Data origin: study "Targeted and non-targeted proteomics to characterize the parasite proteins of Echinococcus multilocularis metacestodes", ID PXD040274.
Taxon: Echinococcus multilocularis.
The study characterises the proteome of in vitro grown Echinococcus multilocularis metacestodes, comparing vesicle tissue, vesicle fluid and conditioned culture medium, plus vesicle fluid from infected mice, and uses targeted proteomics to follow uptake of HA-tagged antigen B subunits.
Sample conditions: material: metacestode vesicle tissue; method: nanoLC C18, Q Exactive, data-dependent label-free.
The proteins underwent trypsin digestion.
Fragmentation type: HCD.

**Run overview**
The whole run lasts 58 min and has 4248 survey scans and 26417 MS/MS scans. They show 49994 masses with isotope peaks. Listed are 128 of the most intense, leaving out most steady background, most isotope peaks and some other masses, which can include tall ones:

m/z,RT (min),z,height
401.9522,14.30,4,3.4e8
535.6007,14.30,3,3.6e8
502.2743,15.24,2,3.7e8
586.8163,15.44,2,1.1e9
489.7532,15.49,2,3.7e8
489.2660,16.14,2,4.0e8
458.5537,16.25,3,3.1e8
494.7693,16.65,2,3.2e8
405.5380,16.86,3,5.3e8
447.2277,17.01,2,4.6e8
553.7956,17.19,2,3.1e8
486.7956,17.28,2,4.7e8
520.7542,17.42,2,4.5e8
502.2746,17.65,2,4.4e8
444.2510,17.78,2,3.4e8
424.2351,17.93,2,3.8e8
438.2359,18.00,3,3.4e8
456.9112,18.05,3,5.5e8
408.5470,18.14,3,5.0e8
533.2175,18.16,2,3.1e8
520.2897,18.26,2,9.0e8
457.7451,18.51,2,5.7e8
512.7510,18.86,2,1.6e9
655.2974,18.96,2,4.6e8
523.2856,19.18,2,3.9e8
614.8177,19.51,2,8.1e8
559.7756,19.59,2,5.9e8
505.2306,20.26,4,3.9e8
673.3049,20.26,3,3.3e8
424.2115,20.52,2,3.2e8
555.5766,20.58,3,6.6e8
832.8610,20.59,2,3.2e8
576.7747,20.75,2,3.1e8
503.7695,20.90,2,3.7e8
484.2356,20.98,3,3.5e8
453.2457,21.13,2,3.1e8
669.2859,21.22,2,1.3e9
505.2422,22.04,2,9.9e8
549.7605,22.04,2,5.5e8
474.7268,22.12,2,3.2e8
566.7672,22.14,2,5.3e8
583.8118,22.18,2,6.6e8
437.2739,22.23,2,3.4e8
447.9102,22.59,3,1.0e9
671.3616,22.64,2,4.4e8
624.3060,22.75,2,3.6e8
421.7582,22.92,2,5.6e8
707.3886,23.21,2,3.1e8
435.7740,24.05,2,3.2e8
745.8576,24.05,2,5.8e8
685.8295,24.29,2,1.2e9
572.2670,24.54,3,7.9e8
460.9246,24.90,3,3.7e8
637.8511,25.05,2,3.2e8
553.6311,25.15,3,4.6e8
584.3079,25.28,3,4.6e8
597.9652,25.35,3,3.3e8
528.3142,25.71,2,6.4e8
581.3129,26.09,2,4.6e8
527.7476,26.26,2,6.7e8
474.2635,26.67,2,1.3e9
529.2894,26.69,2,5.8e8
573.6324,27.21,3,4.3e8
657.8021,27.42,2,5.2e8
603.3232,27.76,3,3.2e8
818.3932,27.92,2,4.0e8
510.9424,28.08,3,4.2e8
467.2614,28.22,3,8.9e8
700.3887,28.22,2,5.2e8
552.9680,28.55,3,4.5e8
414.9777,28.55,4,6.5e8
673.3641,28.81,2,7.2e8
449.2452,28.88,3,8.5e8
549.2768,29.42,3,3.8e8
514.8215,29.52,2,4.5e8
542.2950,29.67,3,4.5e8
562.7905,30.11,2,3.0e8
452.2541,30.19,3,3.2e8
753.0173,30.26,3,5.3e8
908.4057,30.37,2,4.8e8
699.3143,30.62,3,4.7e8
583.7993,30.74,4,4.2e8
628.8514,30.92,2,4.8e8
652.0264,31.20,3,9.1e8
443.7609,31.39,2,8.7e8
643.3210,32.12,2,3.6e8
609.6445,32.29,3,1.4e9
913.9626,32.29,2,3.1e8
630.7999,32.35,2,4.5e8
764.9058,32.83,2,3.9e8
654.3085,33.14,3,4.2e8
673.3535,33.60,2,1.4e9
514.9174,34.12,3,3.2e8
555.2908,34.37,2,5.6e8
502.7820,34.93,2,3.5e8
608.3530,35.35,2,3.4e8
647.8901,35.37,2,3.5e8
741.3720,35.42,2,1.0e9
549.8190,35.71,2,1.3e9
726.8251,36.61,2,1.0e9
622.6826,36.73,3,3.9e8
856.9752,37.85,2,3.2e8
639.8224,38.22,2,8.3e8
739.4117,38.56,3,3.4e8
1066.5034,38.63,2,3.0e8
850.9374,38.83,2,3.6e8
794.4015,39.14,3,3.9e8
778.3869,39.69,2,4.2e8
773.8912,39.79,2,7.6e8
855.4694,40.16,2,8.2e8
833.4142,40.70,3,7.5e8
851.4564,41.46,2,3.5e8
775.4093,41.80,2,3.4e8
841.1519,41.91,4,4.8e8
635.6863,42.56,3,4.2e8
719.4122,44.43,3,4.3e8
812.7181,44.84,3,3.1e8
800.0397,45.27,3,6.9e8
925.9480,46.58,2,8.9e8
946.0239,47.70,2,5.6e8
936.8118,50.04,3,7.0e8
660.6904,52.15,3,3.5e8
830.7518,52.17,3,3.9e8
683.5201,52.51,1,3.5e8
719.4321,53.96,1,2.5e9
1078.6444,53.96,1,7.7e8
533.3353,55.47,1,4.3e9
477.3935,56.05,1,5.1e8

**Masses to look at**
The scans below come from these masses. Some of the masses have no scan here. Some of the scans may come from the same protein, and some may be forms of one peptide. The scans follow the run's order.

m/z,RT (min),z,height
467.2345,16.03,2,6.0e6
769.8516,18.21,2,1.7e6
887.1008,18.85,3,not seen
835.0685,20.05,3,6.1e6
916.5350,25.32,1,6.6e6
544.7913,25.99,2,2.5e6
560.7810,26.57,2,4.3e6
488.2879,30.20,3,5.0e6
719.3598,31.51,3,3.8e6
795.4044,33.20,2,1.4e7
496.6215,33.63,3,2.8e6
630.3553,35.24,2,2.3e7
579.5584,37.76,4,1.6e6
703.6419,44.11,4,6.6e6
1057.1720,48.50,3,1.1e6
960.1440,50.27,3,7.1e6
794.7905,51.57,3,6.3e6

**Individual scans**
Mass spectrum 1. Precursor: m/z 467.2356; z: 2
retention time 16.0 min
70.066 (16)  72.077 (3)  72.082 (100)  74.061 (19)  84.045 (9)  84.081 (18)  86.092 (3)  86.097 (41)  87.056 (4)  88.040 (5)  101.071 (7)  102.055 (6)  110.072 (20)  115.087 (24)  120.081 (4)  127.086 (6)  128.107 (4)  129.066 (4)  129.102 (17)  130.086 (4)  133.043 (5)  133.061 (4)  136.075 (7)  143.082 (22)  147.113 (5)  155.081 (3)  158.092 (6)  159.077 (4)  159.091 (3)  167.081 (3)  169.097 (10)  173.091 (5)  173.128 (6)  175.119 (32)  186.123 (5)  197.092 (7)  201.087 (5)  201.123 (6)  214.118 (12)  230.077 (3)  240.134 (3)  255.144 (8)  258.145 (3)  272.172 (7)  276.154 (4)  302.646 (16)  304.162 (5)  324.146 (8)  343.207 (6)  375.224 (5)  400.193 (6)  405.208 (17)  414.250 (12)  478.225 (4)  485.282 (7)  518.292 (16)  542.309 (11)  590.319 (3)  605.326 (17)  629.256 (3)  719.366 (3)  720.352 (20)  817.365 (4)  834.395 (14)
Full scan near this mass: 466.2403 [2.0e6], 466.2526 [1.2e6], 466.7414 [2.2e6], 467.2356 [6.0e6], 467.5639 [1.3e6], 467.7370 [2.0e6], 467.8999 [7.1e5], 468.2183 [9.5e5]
Peptide call: VNDSLTER
Assignment confidence: 99%
Source protein: Prohibitin (EmuJ_000738700, A0A068Y4X6)
Annotation: 72.082 = immonium V, 74.061 = immonium T, 84.045 = immonium E-H2O, 86.097 = immonium L/I, 87.056 = immonium N, 88.040 = immonium D, 102.055 = immonium E, 158.092 = y1-NH3, 173.128 = int. SL-CO, 175.119 = y1, 186.123 = a2, 197.092 = b2-NH3, 201.123 = int. SL, 214.118 = b2, 230.077 = int. ND, 304.162 = y2, 405.208 = y3, 518.292 = y4, 605.326 = y5, 720.352 = y6, 817.365 = y7-NH3, 834.395 = y7

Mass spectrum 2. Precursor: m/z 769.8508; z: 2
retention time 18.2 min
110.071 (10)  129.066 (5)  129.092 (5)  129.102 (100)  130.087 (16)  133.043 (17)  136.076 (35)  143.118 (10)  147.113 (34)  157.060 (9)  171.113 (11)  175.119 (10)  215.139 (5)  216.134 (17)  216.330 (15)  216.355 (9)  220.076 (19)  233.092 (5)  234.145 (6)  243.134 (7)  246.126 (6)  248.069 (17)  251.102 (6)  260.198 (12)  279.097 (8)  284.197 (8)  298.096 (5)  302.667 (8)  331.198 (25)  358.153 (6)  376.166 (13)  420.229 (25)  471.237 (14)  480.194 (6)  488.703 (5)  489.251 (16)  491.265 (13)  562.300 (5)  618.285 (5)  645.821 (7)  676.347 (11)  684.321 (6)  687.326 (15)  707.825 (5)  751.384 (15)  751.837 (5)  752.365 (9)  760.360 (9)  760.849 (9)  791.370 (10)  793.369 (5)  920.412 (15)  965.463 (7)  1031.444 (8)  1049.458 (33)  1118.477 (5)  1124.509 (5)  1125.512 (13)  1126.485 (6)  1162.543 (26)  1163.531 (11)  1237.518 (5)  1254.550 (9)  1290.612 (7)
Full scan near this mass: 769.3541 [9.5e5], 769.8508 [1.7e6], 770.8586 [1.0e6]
Peptide call: C[Carbamidomethyl]SKLEEDNAAC[Carbamidomethyl]LK isolated at M+1
Assignment confidence: 99%
Source protein: Protein hook 3 (EmuJ_001149400, A0A068YGK0)
Annotation: 129.102 = y1-H2O, 130.087 = y1-NH3, 133.043 = a1, 147.113 = y1, 215.139 = int. LE-CO, 216.134 = int. SK, 220.076 = a2, 243.134 = int. LE, 248.069 = b2, 260.198 = y2, 358.153 = b3-H2O, 376.166 = b3, 420.229 = y3, 471.237 = b4-H2O, 480.194 = b8-NH3 2+, 488.703 = b8 2+, 489.251 = b4, 491.265 = y4, 562.300 = y5, 618.285 = b5, 645.821 = y11 2+, 676.347 = y6, 760.360 = prec-H2O 2+, 760.849 = prec-NH3 2+, 791.370 = y7, 920.412 = y8, 1031.444 = y9-H2O, 1049.458 = y9, 1118.477 = b10, 1162.543 = y10, 1290.612 = y11

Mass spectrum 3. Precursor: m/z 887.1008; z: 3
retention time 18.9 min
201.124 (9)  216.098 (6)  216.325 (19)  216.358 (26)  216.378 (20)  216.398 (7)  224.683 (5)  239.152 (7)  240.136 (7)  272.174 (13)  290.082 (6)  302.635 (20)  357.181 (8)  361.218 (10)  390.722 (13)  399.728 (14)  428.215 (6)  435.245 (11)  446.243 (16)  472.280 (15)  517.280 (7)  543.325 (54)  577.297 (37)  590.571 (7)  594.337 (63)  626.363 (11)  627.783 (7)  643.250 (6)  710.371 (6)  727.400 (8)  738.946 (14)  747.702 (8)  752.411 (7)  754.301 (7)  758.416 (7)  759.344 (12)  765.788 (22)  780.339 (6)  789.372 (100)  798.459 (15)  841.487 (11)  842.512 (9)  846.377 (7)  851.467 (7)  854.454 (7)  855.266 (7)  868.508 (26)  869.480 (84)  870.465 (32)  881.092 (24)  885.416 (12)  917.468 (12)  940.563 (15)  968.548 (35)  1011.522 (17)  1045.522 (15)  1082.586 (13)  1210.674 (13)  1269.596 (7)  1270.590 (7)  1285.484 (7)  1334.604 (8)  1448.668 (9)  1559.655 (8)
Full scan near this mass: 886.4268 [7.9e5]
Peptide call: RVVAAETAAVNQNC[Carbamidomethyl]EQKPDSEVSR isolated at M+1
Assignment confidence: 90%
Could also be: RVVAAETAAVNQN[Deamidated]C[Carbamidomethyl]EQKPDSEVSR - 5%
Either deamidation, or the instrument picked a heavier isotope.
Source protein: Protein hook 3 (EmuJ_001149400, A0A068YGK0)
Annotation for the first candidate: 239.152 = b2-NH3, 290.082 = int. C[Carbamidomethyl]E, 361.218 = y3, 390.722 = b8-H2O 2+, 399.728 = b8 2+, 428.215 = int. KPDS, 435.245 = b9 2+, 577.297 = y5, 626.363 = b6, 710.371 = b7-NH3, 727.400 = b7, 780.339 = y13-NH3 2+, 789.372 = y7, 798.459 = b8, 841.487 = a9, 851.467 = b9-H2O, 869.480 = b9, 881.092 = prec-NH3 3+, 917.468 = y8, 940.563 = a10, 968.548 = b10, 1045.522 = y9, 1082.586 = b11, 1210.674 = b12, 1334.604 = y11, 1448.668 = y12, 1559.655 = y13-NH3

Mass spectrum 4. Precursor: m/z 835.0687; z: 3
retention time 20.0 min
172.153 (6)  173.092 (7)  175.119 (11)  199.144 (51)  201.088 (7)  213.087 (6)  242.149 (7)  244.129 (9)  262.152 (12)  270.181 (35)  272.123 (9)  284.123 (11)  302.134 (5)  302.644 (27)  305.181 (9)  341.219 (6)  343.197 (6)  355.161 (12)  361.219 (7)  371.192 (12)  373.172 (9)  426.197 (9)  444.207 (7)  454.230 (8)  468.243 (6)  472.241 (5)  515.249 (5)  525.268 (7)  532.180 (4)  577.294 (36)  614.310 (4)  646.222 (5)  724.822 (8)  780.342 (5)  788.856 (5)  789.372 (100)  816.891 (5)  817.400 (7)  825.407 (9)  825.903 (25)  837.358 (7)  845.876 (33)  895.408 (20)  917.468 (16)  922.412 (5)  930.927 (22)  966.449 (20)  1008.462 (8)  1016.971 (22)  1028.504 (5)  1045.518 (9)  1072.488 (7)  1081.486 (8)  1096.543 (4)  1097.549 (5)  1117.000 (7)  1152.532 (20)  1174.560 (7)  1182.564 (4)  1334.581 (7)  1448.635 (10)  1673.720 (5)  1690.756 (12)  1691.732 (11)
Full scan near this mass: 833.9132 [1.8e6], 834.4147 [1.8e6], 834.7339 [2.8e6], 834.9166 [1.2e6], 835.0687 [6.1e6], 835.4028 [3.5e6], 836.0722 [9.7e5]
Peptide call: VVAAETAAVNQNC[Carbamidomethyl]EQKPDSEVSR isolated at M+1
Assignment confidence: 99%
Source protein: Protein hook 3 (EmuJ_001149400, A0A068YGK0)
Annotation: 173.092 = int. TA, 175.119 = y1, 199.144 = b2, 201.088 = int. AE, 213.087 = int. PD, 242.149 = int. VAA, 244.129 = int. TAA, 262.152 = y2, 270.181 = b3, 272.123 = int. AAE, 284.123 = int. AET-H2O, 302.134 = int. AET, 341.219 = b4, 343.197 = int. TAAV, 361.219 = y3, 371.192 = int. VAAE, 373.172 = int. AAET, 532.180 = int. QNC[Carbamidomethyl]E, 577.294 = y5, 724.822 = y12 2+, 780.342 = y13-NH3 2+, 788.856 = y13 2+, 789.372 = y7, 837.358 = y14-NH3 2+, 845.876 = y14 2+, 895.408 = y15 2+, 917.468 = y8, 922.412 = y16-NH3 2+, 930.927 = y16 2+, 966.449 = y17 2+, 1008.462 = y18-NH3 2+, 1016.971 = y18 2+, 1028.504 = y9-NH3, 1045.518 = y9, 1072.488 = y19-H2O 2+, 1081.486 = y19 2+, 1117.000 = y20 2+, 1152.532 = y21 2+, 1174.560 = y10, 1334.581 = y11, 1448.635 = y12, 1673.720 = y14-NH3, 1690.756 = y14

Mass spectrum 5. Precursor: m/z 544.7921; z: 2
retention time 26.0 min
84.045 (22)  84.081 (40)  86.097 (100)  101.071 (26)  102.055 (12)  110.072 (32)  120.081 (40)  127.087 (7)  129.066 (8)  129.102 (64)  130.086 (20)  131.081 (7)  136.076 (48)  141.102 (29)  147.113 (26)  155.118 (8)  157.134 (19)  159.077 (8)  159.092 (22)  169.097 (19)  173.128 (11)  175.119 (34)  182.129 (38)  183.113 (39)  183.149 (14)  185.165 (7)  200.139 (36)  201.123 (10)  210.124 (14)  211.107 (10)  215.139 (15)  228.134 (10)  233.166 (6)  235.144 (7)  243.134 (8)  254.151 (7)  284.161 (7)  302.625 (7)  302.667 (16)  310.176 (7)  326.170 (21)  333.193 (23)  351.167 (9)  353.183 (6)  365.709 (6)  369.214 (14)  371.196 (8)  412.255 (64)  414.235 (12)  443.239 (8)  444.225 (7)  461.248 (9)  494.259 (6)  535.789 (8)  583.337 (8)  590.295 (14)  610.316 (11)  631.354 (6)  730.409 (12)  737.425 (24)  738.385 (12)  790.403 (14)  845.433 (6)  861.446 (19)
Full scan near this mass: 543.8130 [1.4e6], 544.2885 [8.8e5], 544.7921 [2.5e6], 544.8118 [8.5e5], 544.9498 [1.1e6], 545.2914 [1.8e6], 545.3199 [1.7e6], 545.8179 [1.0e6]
Peptide call: QVASLEQWK
Assignment confidence: 99%
Source protein: Protein hook 3 (EmuJ_001149400, A0A068YGK0)
Annotation: 84.045 = immonium E-H2O, 84.081 = immonium K-NH3, 86.097 = immonium L/I, 101.071 = a1, 102.055 = immonium E, 129.102 = y1-H2O, 130.086 = y1-NH3, 147.113 = y1, 159.092 = immonium W, 200.139 = a2, 210.124 = b2-H2O, 211.107 = b2-NH3, 228.134 = b2, 333.193 = y2, 443.239 = y3-H2O, 444.225 = y3-NH3, 461.248 = y3, 535.789 = prec-H2O 2+, 590.295 = y4, 610.316 = b6-H2O, 738.385 = b7-H2O, 790.403 = y6, 861.446 = y7

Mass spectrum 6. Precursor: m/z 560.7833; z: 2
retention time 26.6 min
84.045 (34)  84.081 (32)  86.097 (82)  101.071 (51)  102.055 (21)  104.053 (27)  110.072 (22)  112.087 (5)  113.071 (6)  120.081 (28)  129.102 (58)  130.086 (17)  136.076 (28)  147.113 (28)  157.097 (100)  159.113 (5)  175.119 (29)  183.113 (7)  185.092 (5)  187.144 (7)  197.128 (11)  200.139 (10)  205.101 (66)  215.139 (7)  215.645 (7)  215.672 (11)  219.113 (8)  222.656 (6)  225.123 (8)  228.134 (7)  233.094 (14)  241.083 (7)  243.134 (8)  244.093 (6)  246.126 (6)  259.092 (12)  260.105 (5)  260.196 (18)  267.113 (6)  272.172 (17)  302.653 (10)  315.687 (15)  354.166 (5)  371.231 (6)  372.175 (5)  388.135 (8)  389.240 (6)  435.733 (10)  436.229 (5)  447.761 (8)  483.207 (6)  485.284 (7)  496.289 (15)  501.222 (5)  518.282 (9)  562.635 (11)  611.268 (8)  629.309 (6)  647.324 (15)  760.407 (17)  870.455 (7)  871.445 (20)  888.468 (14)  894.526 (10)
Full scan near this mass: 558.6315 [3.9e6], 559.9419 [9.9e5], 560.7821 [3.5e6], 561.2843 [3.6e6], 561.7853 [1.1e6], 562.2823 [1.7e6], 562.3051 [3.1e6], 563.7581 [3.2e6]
Peptide call: TMQLEEELK
Assignment confidence: 99%
Source protein: Protein hook 3 (EmuJ_001149400, A0A068YGK0)
Annotation: 84.045 = immonium E-H2O, 84.081 = immonium K-NH3, 86.097 = immonium L/I, 101.071 = immonium Q, 102.055 = immonium E, 104.053 = immonium M, 129.102 = y1-H2O, 130.086 = y1-NH3, 147.113 = y1, 205.101 = a2, 233.094 = b2, 260.196 = y2, 354.166 = int. LEE-H2O, 371.231 = y3-H2O, 372.175 = int. LEE, 388.135 = int. EEE, 389.240 = y3, 435.733 = y7-H2O 2+, 501.222 = int. LEEE, 518.282 = y4, 629.309 = y5-H2O, 647.324 = y5, 760.407 = y6, 870.455 = y7-H2O, 871.445 = y7-NH3, 888.468 = y7

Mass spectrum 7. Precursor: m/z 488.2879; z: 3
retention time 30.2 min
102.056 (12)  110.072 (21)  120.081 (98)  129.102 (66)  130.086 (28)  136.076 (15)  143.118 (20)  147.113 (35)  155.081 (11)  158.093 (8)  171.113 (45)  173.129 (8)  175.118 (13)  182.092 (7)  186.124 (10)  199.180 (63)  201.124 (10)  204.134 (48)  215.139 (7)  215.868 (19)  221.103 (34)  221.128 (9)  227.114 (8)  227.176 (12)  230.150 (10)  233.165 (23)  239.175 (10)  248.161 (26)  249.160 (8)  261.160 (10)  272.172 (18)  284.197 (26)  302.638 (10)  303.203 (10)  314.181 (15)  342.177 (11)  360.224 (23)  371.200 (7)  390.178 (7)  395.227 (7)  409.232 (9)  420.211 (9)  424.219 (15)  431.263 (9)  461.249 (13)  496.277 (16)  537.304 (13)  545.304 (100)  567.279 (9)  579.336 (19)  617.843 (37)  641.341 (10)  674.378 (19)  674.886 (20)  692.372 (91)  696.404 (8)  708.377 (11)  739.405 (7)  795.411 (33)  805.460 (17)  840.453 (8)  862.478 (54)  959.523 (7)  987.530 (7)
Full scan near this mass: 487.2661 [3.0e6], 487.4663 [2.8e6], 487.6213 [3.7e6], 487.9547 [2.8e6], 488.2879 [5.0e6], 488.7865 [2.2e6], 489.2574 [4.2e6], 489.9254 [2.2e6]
Peptide call: LLSRPELGVTFTK isolated at M+2
Assignment confidence: 99%
Source protein: glycogenin glucosyltransferase (EmuJ_000194000, A0A087W0P1)
Annotation: 102.056 = immonium E, 120.081 = immonium F, 129.102 = y1-H2O, 130.086 = y1-NH3, 147.113 = y1, 199.180 = a2, 227.176 = b2, 230.150 = y2-H2O, 248.161 = y2, 395.227 = y3, 496.277 = y4, 617.843 = y11 2+, 696.404 = b6

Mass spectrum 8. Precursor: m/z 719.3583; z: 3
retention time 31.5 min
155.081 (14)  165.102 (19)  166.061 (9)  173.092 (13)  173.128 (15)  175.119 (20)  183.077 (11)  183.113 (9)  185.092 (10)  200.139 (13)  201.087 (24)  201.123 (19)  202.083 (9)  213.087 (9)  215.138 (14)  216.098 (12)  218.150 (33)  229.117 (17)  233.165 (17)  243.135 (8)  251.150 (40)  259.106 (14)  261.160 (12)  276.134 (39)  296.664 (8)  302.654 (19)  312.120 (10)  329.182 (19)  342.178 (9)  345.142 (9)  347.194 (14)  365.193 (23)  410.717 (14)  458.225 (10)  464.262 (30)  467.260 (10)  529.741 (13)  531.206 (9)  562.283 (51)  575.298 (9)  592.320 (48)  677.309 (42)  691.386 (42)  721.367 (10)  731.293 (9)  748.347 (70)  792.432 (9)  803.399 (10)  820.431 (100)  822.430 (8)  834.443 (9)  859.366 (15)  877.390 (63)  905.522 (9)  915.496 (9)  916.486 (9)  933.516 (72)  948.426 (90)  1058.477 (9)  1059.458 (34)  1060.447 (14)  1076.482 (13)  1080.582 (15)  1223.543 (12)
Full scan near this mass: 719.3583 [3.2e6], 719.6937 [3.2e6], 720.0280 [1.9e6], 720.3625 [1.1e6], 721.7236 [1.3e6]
Peptide call: LHNVQVELFQAEADSQEAK
Assignment confidence: 99%
Source protein: Protein hook 3 (EmuJ_001149400, A0A068YGK0)
Annotation: 173.092 = int. AE-CO, 183.077 = int. AE-H2O, 200.139 = y2-H2O, 201.087 = int. AE, 201.123 = y2-NH3, 215.138 = int. EL-CO, 216.098 = int. SQ, 218.150 = y2, 229.117 = int. VE, 233.165 = int. LF-CO, 243.135 = int. EL, 251.150 = b2, 261.160 = int. LF, 276.134 = int. FQ, 296.664 = b5 2+, 329.182 = y3-H2O, 342.178 = int. NVQ, 345.142 = int. SQE, 347.194 = y3, 365.193 = b3, 410.717 = b7 2+, 458.225 = y4-NH3, 464.262 = b4, 467.260 = b8 2+, 529.741 = y10-H2O 2+, 562.283 = y5, 575.298 = b5-NH3, 592.320 = b5, 677.309 = y6, 691.386 = b6, 748.347 = y7, 792.432 = a7, 803.399 = b7-NH3, 820.431 = b7, 877.390 = y8, 905.522 = a8, 915.496 = b8-H2O, 916.486 = b8-NH3, 933.516 = b8, 948.426 = y9, 1058.477 = y10-H2O, 1059.458 = y10-NH3, 1076.482 = y10, 1080.582 = b9, 1223.543 = y11

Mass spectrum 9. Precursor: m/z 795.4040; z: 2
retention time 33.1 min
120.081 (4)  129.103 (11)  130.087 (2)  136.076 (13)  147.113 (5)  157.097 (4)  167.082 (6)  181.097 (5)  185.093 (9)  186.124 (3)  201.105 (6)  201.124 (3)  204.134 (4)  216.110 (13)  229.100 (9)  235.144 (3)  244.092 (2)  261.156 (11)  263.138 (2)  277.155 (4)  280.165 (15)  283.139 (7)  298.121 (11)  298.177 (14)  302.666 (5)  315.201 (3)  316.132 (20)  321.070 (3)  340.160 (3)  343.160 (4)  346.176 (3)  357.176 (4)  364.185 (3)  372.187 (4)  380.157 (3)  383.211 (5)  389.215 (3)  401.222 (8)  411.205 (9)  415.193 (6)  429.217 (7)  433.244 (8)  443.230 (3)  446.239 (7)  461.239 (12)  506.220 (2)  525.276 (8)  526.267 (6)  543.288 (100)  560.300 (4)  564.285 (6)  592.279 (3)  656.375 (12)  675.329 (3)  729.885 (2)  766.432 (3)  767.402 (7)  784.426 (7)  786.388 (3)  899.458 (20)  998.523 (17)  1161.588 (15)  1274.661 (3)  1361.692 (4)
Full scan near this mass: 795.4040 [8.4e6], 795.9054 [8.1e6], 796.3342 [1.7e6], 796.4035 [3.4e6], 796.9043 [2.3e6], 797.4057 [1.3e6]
Peptide call: MPSLYVDQLPGQGGK
Assignment confidence: 99%
Source protein: Synaptotagmin 2 (EmuJ_001009500, A0A068YJD2)
Annotation: 129.103 = y1-H2O, 130.087 = y1-NH3, 136.076 = immonium Y, 147.113 = y1, 157.097 = int. PS-CO, 167.082 = int. PS-H2O, 185.093 = int. PS, 186.124 = y2-H2O, 201.105 = a2, 201.124 = int. SL, 204.134 = y2, 229.100 = b2, 235.144 = int. YV-CO, 244.092 = int. DQ, 261.156 = y3, 263.138 = int. YV, 277.155 = int. LY, 280.165 = int. PSL-H2O, 283.139 = int. PGQ, 298.121 = b3-H2O, 298.177 = int. PSL, 316.132 = b3, 340.160 = int. PGQG, 343.160 = int. VDQ, 346.176 = int. SLY-H2O, 357.176 = int. DQL, 364.185 = int. SLY, 372.187 = y4-NH3, 389.215 = y4, 401.222 = a4, 411.205 = b4-H2O, 429.217 = b4, 446.239 = y5, 461.239 = int. PSLY, 526.267 = y6-NH3, 543.288 = y6, 564.285 = a5, 592.279 = b5, 656.375 = y7, 729.885 = y14 2+, 767.402 = y8-NH3, 784.426 = y8, 786.388 = prec-H2O 2+, 899.458 = y9, 998.523 = y10, 1161.588 = y11, 1274.661 = y12, 1361.692 = y13

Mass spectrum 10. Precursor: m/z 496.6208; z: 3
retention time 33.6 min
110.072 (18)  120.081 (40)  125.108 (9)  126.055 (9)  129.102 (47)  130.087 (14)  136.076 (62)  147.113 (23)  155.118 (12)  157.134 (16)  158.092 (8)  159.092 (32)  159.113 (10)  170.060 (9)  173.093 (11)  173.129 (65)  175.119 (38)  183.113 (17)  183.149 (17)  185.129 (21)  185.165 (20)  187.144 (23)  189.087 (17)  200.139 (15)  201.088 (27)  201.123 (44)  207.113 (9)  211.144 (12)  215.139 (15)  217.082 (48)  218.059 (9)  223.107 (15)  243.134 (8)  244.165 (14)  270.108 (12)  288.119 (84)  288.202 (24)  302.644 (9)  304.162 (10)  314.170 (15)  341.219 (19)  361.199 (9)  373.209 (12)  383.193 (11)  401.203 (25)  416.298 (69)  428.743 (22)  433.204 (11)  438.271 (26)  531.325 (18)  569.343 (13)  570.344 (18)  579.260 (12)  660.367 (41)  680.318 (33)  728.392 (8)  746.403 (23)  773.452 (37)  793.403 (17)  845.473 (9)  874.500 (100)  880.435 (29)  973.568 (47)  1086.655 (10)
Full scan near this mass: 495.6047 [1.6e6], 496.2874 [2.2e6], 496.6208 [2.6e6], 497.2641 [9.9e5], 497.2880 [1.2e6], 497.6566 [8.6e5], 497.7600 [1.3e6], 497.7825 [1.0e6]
Peptide call: LSEALVTIEDLRK isolated at M+1
Assignment confidence: 99%
Source protein: Protein hook 3 (EmuJ_001149400, A0A068YGK0)
Annotation: 129.102 = y1-H2O, 130.087 = y1-NH3, 147.113 = y1, 173.129 = a2, 183.113 = b2-H2O, 200.139 = y3-NH3 2+, 201.123 = b2, 270.108 = int. SEA-H2O, 288.119 = int. SEA, 314.170 = int. EAL, 373.209 = a4, 383.193 = b4-H2O, 401.203 = b4, 416.298 = y3, 428.743 = y7-H2O 2+, 531.325 = y4, 570.344 = y10-H2O 2+, 660.367 = y5, 773.452 = y6, 874.500 = y7, 973.568 = y8, 1086.655 = y9

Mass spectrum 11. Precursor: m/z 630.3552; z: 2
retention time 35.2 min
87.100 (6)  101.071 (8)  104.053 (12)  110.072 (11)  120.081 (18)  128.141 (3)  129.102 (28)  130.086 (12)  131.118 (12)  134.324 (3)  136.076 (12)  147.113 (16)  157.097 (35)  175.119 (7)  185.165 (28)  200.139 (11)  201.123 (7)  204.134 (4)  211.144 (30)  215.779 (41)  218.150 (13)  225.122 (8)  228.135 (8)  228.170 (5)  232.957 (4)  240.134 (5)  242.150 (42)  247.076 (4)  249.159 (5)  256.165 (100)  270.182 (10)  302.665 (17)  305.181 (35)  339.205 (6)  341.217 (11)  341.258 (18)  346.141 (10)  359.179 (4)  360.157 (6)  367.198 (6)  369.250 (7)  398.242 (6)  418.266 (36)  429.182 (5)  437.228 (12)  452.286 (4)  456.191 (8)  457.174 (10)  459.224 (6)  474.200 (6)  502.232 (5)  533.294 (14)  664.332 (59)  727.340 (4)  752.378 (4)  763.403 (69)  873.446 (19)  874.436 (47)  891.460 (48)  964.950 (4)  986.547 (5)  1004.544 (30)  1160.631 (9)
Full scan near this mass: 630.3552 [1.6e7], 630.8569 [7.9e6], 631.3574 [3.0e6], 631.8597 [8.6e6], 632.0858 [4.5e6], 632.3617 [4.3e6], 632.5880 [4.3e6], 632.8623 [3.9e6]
Peptide call: VGVIQVMDLSAK
Assignment confidence: 99%
Source protein: Synaptotagmin 2 (EmuJ_001009500, A0A068YJD2)
Annotation: 101.071 = immonium Q, 104.053 = immonium M, 129.102 = a2, 130.086 = y1-NH3, 147.113 = y1, 157.097 = b2, 200.139 = y2-H2O, 201.123 = y2-NH3, 218.150 = y2, 228.135 = int. QV, 228.170 = a3, 242.150 = int. IQ, 247.076 = int. MD, 256.165 = b3, 270.182 = int. GVI, 305.181 = y3, 341.217 = int. VIQ, 346.141 = int. VMD, 360.157 = int. MDL, 369.250 = b4, 398.242 = int. GVIQ, 418.266 = y4, 437.228 = y8-H2O 2+, 459.224 = int. VMDL, 474.200 = int. QVMD, 533.294 = y5, 664.332 = y6, 763.403 = y7, 873.446 = y8-H2O, 874.436 = y8-NH3, 891.460 = y8, 1004.544 = y9, 1160.631 = y11

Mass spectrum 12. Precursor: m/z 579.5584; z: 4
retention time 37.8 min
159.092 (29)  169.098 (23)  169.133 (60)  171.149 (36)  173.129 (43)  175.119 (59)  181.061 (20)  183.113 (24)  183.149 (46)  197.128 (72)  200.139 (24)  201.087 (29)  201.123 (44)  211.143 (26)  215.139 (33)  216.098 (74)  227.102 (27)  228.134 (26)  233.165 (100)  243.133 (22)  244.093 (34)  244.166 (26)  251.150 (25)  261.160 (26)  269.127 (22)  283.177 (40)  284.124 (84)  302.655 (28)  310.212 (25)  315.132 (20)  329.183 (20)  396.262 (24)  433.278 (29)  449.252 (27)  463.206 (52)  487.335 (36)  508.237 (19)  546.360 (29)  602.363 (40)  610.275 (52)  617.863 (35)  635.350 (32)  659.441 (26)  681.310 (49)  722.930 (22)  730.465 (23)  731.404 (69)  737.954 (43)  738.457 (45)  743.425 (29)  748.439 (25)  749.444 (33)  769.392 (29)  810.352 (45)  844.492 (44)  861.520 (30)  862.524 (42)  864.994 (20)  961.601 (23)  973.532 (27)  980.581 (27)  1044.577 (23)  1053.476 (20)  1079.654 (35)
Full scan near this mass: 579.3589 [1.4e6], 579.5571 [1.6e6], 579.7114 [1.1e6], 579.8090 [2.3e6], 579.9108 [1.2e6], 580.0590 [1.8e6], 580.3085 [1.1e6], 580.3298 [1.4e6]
Peptide call: ISQLEAEKATAEAELEDALRK
Assignment confidence: 90%
Source protein: Protein hook 3 (EmuJ_001149400, A0A068YGK0)
Annotation: 173.129 = a2, 183.113 = b2-H2O, 200.139 = y3-NH3 2+, 201.123 = b2, 329.183 = b3, 487.335 = y4, 602.363 = y5, 731.404 = y6, 844.492 = y7, 973.532 = y8, 1044.577 = y9

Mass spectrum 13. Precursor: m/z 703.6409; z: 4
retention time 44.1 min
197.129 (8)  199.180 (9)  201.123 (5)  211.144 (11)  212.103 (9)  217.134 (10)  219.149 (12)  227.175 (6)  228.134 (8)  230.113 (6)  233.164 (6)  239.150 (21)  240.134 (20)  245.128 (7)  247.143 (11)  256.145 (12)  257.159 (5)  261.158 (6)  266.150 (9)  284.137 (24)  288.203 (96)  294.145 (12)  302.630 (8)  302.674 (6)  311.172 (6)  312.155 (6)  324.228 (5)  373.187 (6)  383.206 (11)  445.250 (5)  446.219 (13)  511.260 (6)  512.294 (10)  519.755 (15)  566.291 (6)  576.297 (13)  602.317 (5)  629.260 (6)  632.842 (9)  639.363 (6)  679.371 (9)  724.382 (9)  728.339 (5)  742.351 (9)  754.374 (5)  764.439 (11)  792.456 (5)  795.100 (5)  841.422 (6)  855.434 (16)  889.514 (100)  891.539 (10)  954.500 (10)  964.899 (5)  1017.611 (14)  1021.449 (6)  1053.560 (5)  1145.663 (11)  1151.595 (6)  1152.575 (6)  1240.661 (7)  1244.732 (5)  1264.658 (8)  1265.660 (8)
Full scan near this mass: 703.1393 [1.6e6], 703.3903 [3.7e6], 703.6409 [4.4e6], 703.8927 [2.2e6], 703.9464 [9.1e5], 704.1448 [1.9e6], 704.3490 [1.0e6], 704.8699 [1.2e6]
Peptide call: QTVVGEGTHFIIPWVQKPIIYDIR isolated at M+2
Assignment confidence: 90%
Source protein: Prohibitin (EmuJ_000738700, A0A068Y4X6)
Annotation: 199.180 = int. II-CO, 201.123 = int. TV, 211.144 = int. IP, 212.103 = b2-H2O, 227.175 = int. II, 228.134 = int. VQ, 230.113 = b2, 233.164 = int. FI-CO, 256.145 = int. PW-CO, 257.159 = int. QK, 261.158 = int. FI, 284.137 = int. PW, 288.203 = y2, 311.172 = b3-H2O, 312.155 = b3-NH3, 324.228 = int. IIP, 383.206 = int. PWV, 446.219 = b9-H2O 2+, 519.755 = b10-H2O 2+, 566.291 = y4, 576.297 = b11-H2O 2+, 602.317 = int. PIIYD, 632.842 = b12-H2O 2+, 639.363 = int. PWVQK, 679.371 = y5, 754.374 = b8-H2O, 764.439 = y12 2+, 792.456 = y6, 889.514 = y7, 1017.611 = y8, 1145.663 = y9, 1151.595 = b11-H2O, 1152.575 = b11-NH3, 1244.732 = y10, 1264.658 = b12-H2O, 1265.660 = b12-NH3

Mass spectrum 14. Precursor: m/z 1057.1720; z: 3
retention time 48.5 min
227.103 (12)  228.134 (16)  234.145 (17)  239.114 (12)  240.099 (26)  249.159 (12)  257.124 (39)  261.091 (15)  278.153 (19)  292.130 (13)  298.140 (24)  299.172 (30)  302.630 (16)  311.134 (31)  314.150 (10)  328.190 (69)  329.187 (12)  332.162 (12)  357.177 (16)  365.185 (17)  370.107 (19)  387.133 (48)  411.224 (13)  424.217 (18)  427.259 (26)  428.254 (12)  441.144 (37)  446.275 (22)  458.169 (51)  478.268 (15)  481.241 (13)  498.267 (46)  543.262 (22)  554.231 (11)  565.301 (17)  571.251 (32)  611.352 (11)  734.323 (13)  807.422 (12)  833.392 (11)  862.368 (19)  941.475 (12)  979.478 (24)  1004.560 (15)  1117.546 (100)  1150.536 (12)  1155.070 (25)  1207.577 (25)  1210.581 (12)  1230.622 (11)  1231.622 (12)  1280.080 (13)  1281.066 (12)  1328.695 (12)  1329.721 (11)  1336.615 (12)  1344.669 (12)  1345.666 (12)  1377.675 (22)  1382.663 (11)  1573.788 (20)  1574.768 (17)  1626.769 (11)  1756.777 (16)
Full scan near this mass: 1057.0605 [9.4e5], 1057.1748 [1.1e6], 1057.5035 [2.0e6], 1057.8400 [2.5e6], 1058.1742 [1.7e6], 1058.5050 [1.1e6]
Peptide call: AVQQAIMESVQEVMNETSSKGDELSLMSK
Assignment confidence: 90%
Source protein: Protein hook 3 (EmuJ_001149400, A0A068YGK0)
Annotation: 234.145 = y2, 299.172 = b3, 365.185 = y3, 478.268 = y4, 481.241 = b5-NH3, 498.267 = b5, 565.301 = y5, 611.352 = b6, 807.422 = y7, 979.478 = y9, 1280.080 = y23 2+, 1336.615 = y24 2+, 1382.663 = y13
Looks chimeric with: C[Carbamidomethyl]PEALYQPSFLGMEAVGIHETTFNSIMK [z=3] - 278.153 = y2, 387.133 = b3, 458.169 = b4, 571.251 = b5, 941.475 = y8, 1207.577 = y10, 1377.675 = y12

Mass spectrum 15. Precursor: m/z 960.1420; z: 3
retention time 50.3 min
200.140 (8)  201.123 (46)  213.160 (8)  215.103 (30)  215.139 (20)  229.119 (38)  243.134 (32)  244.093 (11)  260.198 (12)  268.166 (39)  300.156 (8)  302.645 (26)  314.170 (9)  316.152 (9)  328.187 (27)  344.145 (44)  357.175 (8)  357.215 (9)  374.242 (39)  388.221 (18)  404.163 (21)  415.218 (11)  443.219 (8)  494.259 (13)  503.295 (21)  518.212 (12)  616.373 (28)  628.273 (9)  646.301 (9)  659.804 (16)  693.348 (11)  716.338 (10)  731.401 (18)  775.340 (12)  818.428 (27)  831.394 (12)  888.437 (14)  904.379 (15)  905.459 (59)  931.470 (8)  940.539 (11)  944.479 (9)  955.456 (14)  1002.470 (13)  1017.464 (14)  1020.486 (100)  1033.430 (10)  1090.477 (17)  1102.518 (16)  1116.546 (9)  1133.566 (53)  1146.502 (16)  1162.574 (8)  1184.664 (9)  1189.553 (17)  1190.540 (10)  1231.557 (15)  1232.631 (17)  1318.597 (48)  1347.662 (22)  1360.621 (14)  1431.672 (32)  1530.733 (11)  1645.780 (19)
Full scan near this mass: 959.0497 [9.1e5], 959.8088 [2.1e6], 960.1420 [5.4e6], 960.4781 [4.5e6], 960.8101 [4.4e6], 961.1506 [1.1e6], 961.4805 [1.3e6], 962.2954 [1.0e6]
Peptide call: ATLEEFFDHVELVDVLDSSDLENLK isolated at M+1
Assignment confidence: 99%
Source protein: glycogenin glucosyltransferase (EmuJ_000194000, A0A087W0P1)
Annotation: 201.123 = int. VE-CO, 213.160 = int. LV, 215.103 = int. VD, 215.139 = int. TL, 229.119 = int. VE, 243.134 = int. LE, 244.093 = int. EN, 260.198 = y2, 268.166 = b3-H2O, 314.170 = int. VDV, 316.152 = int. LDS, 328.187 = int. LVD, 357.175 = int. LEN, 357.215 = y3-NH3, 374.242 = y3, 415.218 = b4, 616.373 = y5, 659.804 = b11 2+, 716.338 = b12 2+, 731.401 = y6, 818.428 = y7, 888.437 = y8-NH3, 905.459 = y8, 1002.470 = y9-H2O, 1020.486 = y9, 1090.477 = b9, 1116.546 = y10-NH3, 1133.566 = y10, 1189.553 = b10, 1232.631 = y11, 1318.597 = b11, 1347.662 = y12, 1431.672 = b12, 1530.733 = b13, 1645.780 = b14

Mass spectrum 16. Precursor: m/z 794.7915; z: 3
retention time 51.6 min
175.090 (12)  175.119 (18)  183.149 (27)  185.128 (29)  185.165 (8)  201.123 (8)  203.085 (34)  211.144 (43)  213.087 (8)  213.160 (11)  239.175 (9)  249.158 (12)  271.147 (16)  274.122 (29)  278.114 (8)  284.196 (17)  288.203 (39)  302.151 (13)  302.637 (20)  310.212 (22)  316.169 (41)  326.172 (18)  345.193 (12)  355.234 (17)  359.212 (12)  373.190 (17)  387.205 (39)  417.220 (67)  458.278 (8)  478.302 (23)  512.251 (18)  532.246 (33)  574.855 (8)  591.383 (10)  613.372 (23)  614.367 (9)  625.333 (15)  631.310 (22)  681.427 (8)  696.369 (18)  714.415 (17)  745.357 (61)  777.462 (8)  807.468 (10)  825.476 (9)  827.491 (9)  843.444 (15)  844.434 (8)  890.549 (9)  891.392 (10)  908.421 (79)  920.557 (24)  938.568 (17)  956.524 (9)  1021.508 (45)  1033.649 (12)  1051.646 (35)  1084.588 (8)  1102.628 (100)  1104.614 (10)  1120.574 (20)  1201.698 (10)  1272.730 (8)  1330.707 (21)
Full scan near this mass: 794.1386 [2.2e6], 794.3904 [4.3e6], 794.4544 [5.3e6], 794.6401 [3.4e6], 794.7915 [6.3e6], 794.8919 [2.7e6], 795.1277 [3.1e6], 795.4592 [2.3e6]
Peptide call: LGVGLVAAGSILPLVLYNVDGGQR isolated at M+1
Assignment confidence: 99%
Source protein: Prohibitin (EmuJ_000738700, A0A068Y4X6)
Annotation: 175.119 = y1, 284.196 = int. LVA, 310.212 = int. PLV, 355.234 = int. LVAA, 417.220 = y4, 532.246 = y5, 631.310 = y6, 681.427 = b8, 745.357 = y7, 807.468 = b10-H2O, 825.476 = b10, 891.392 = y8-NH3, 908.421 = y8, 920.557 = b11-H2O, 938.568 = b11, 1021.508 = y9, 1033.649 = b12-H2O, 1051.646 = b12, 1120.574 = y10, 1330.707 = y12

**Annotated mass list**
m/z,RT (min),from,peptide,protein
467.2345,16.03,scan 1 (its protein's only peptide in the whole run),VNDSLTER,Prohibitin (A0A068Y4X6) (rests on one peptide)
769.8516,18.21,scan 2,C[Carbamidomethyl]SKLEEDNAAC[Carbamidomethyl]LK isolated at M+1,Protein hook 3 (A0A068YGK0)
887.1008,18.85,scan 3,RVVAAETAAVNQNC[Carbamidomethyl]EQKPDSEVSR isolated at M+1,Protein hook 3 (A0A068YGK0)
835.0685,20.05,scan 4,VVAAETAAVNQNC[Carbamidomethyl]EQKPDSEVSR isolated at M+1,Protein hook 3 (A0A068YGK0)
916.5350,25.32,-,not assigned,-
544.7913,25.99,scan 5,QVASLEQWK,Protein hook 3 (A0A068YGK0)
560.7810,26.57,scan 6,TMQLEEELK,Protein hook 3 (A0A068YGK0)
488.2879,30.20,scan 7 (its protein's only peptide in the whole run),LLSRPELGVTFTK isolated at M+2,glycogenin glucosyltransferase (A0A087W0P1) (rests on one peptide)
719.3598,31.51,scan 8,LHNVQVELFQAEADSQEAK,Protein hook 3 (A0A068YGK0)
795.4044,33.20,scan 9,MPSLYVDQLPGQGGK,Synaptotagmin 2 (A0A068YJD2)
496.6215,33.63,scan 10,LSEALVTIEDLRK isolated at M+1,Protein hook 3 (A0A068YGK0)
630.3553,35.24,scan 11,VGVIQVMDLSAK,Synaptotagmin 2 (A0A068YJD2)
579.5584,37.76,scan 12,ISQLEAEKATAEAELEDALRK,Protein hook 3 (A0A068YGK0)
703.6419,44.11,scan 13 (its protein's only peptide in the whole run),QTVVGEGTHFIIPWVQKPIIYDIR isolated at M+2,Prohibitin (A0A068Y4X6) (rests on one peptide)
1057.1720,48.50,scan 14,AVQQAIMESVQEVMNETSSKGDELSLMSK,Protein hook 3 (A0A068YGK0)
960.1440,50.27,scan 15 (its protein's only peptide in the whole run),ATLEEFFDHVELVDVLDSSDLENLK isolated at M+1,glycogenin glucosyltransferase (A0A087W0P1) (rests on one peptide)
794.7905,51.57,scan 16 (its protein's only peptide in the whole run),LGVGLVAAGSILPLVLYNVDGGQR isolated at M+1,Prohibitin (A0A068Y4X6) (rests on one peptide)

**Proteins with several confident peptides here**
- Scans 1, 13 and 16: 3 peptides of Prohibitin (EmuJ_000738700, A0A068Y4X6). These scans cover residues 15-38, 50-73 and 153-160 of its 277 residues.
- Scans 2, 3, 4, 5, 6, 8, 10, 12 and 14: 9 peptides of Protein hook 3 (EmuJ_001149400, A0A068YGK0). These scans cover residues 141-169, 187-207, 244-262, 265-277, 309-317, 331-343, 383-391 and 486-509 of its 631 residues.
- Scans 7 and 15: 2 peptides of glycogenin glucosyltransferase (EmuJ_000194000, A0A087W0P1). These scans cover residues 68-105 of its 400 residues.
- Scans 9 and 11: 2 peptides of Synaptotagmin 2 (EmuJ_001009500, A0A068YJD2). These scans cover residues 81-95 and 117-128 of its 421 residues.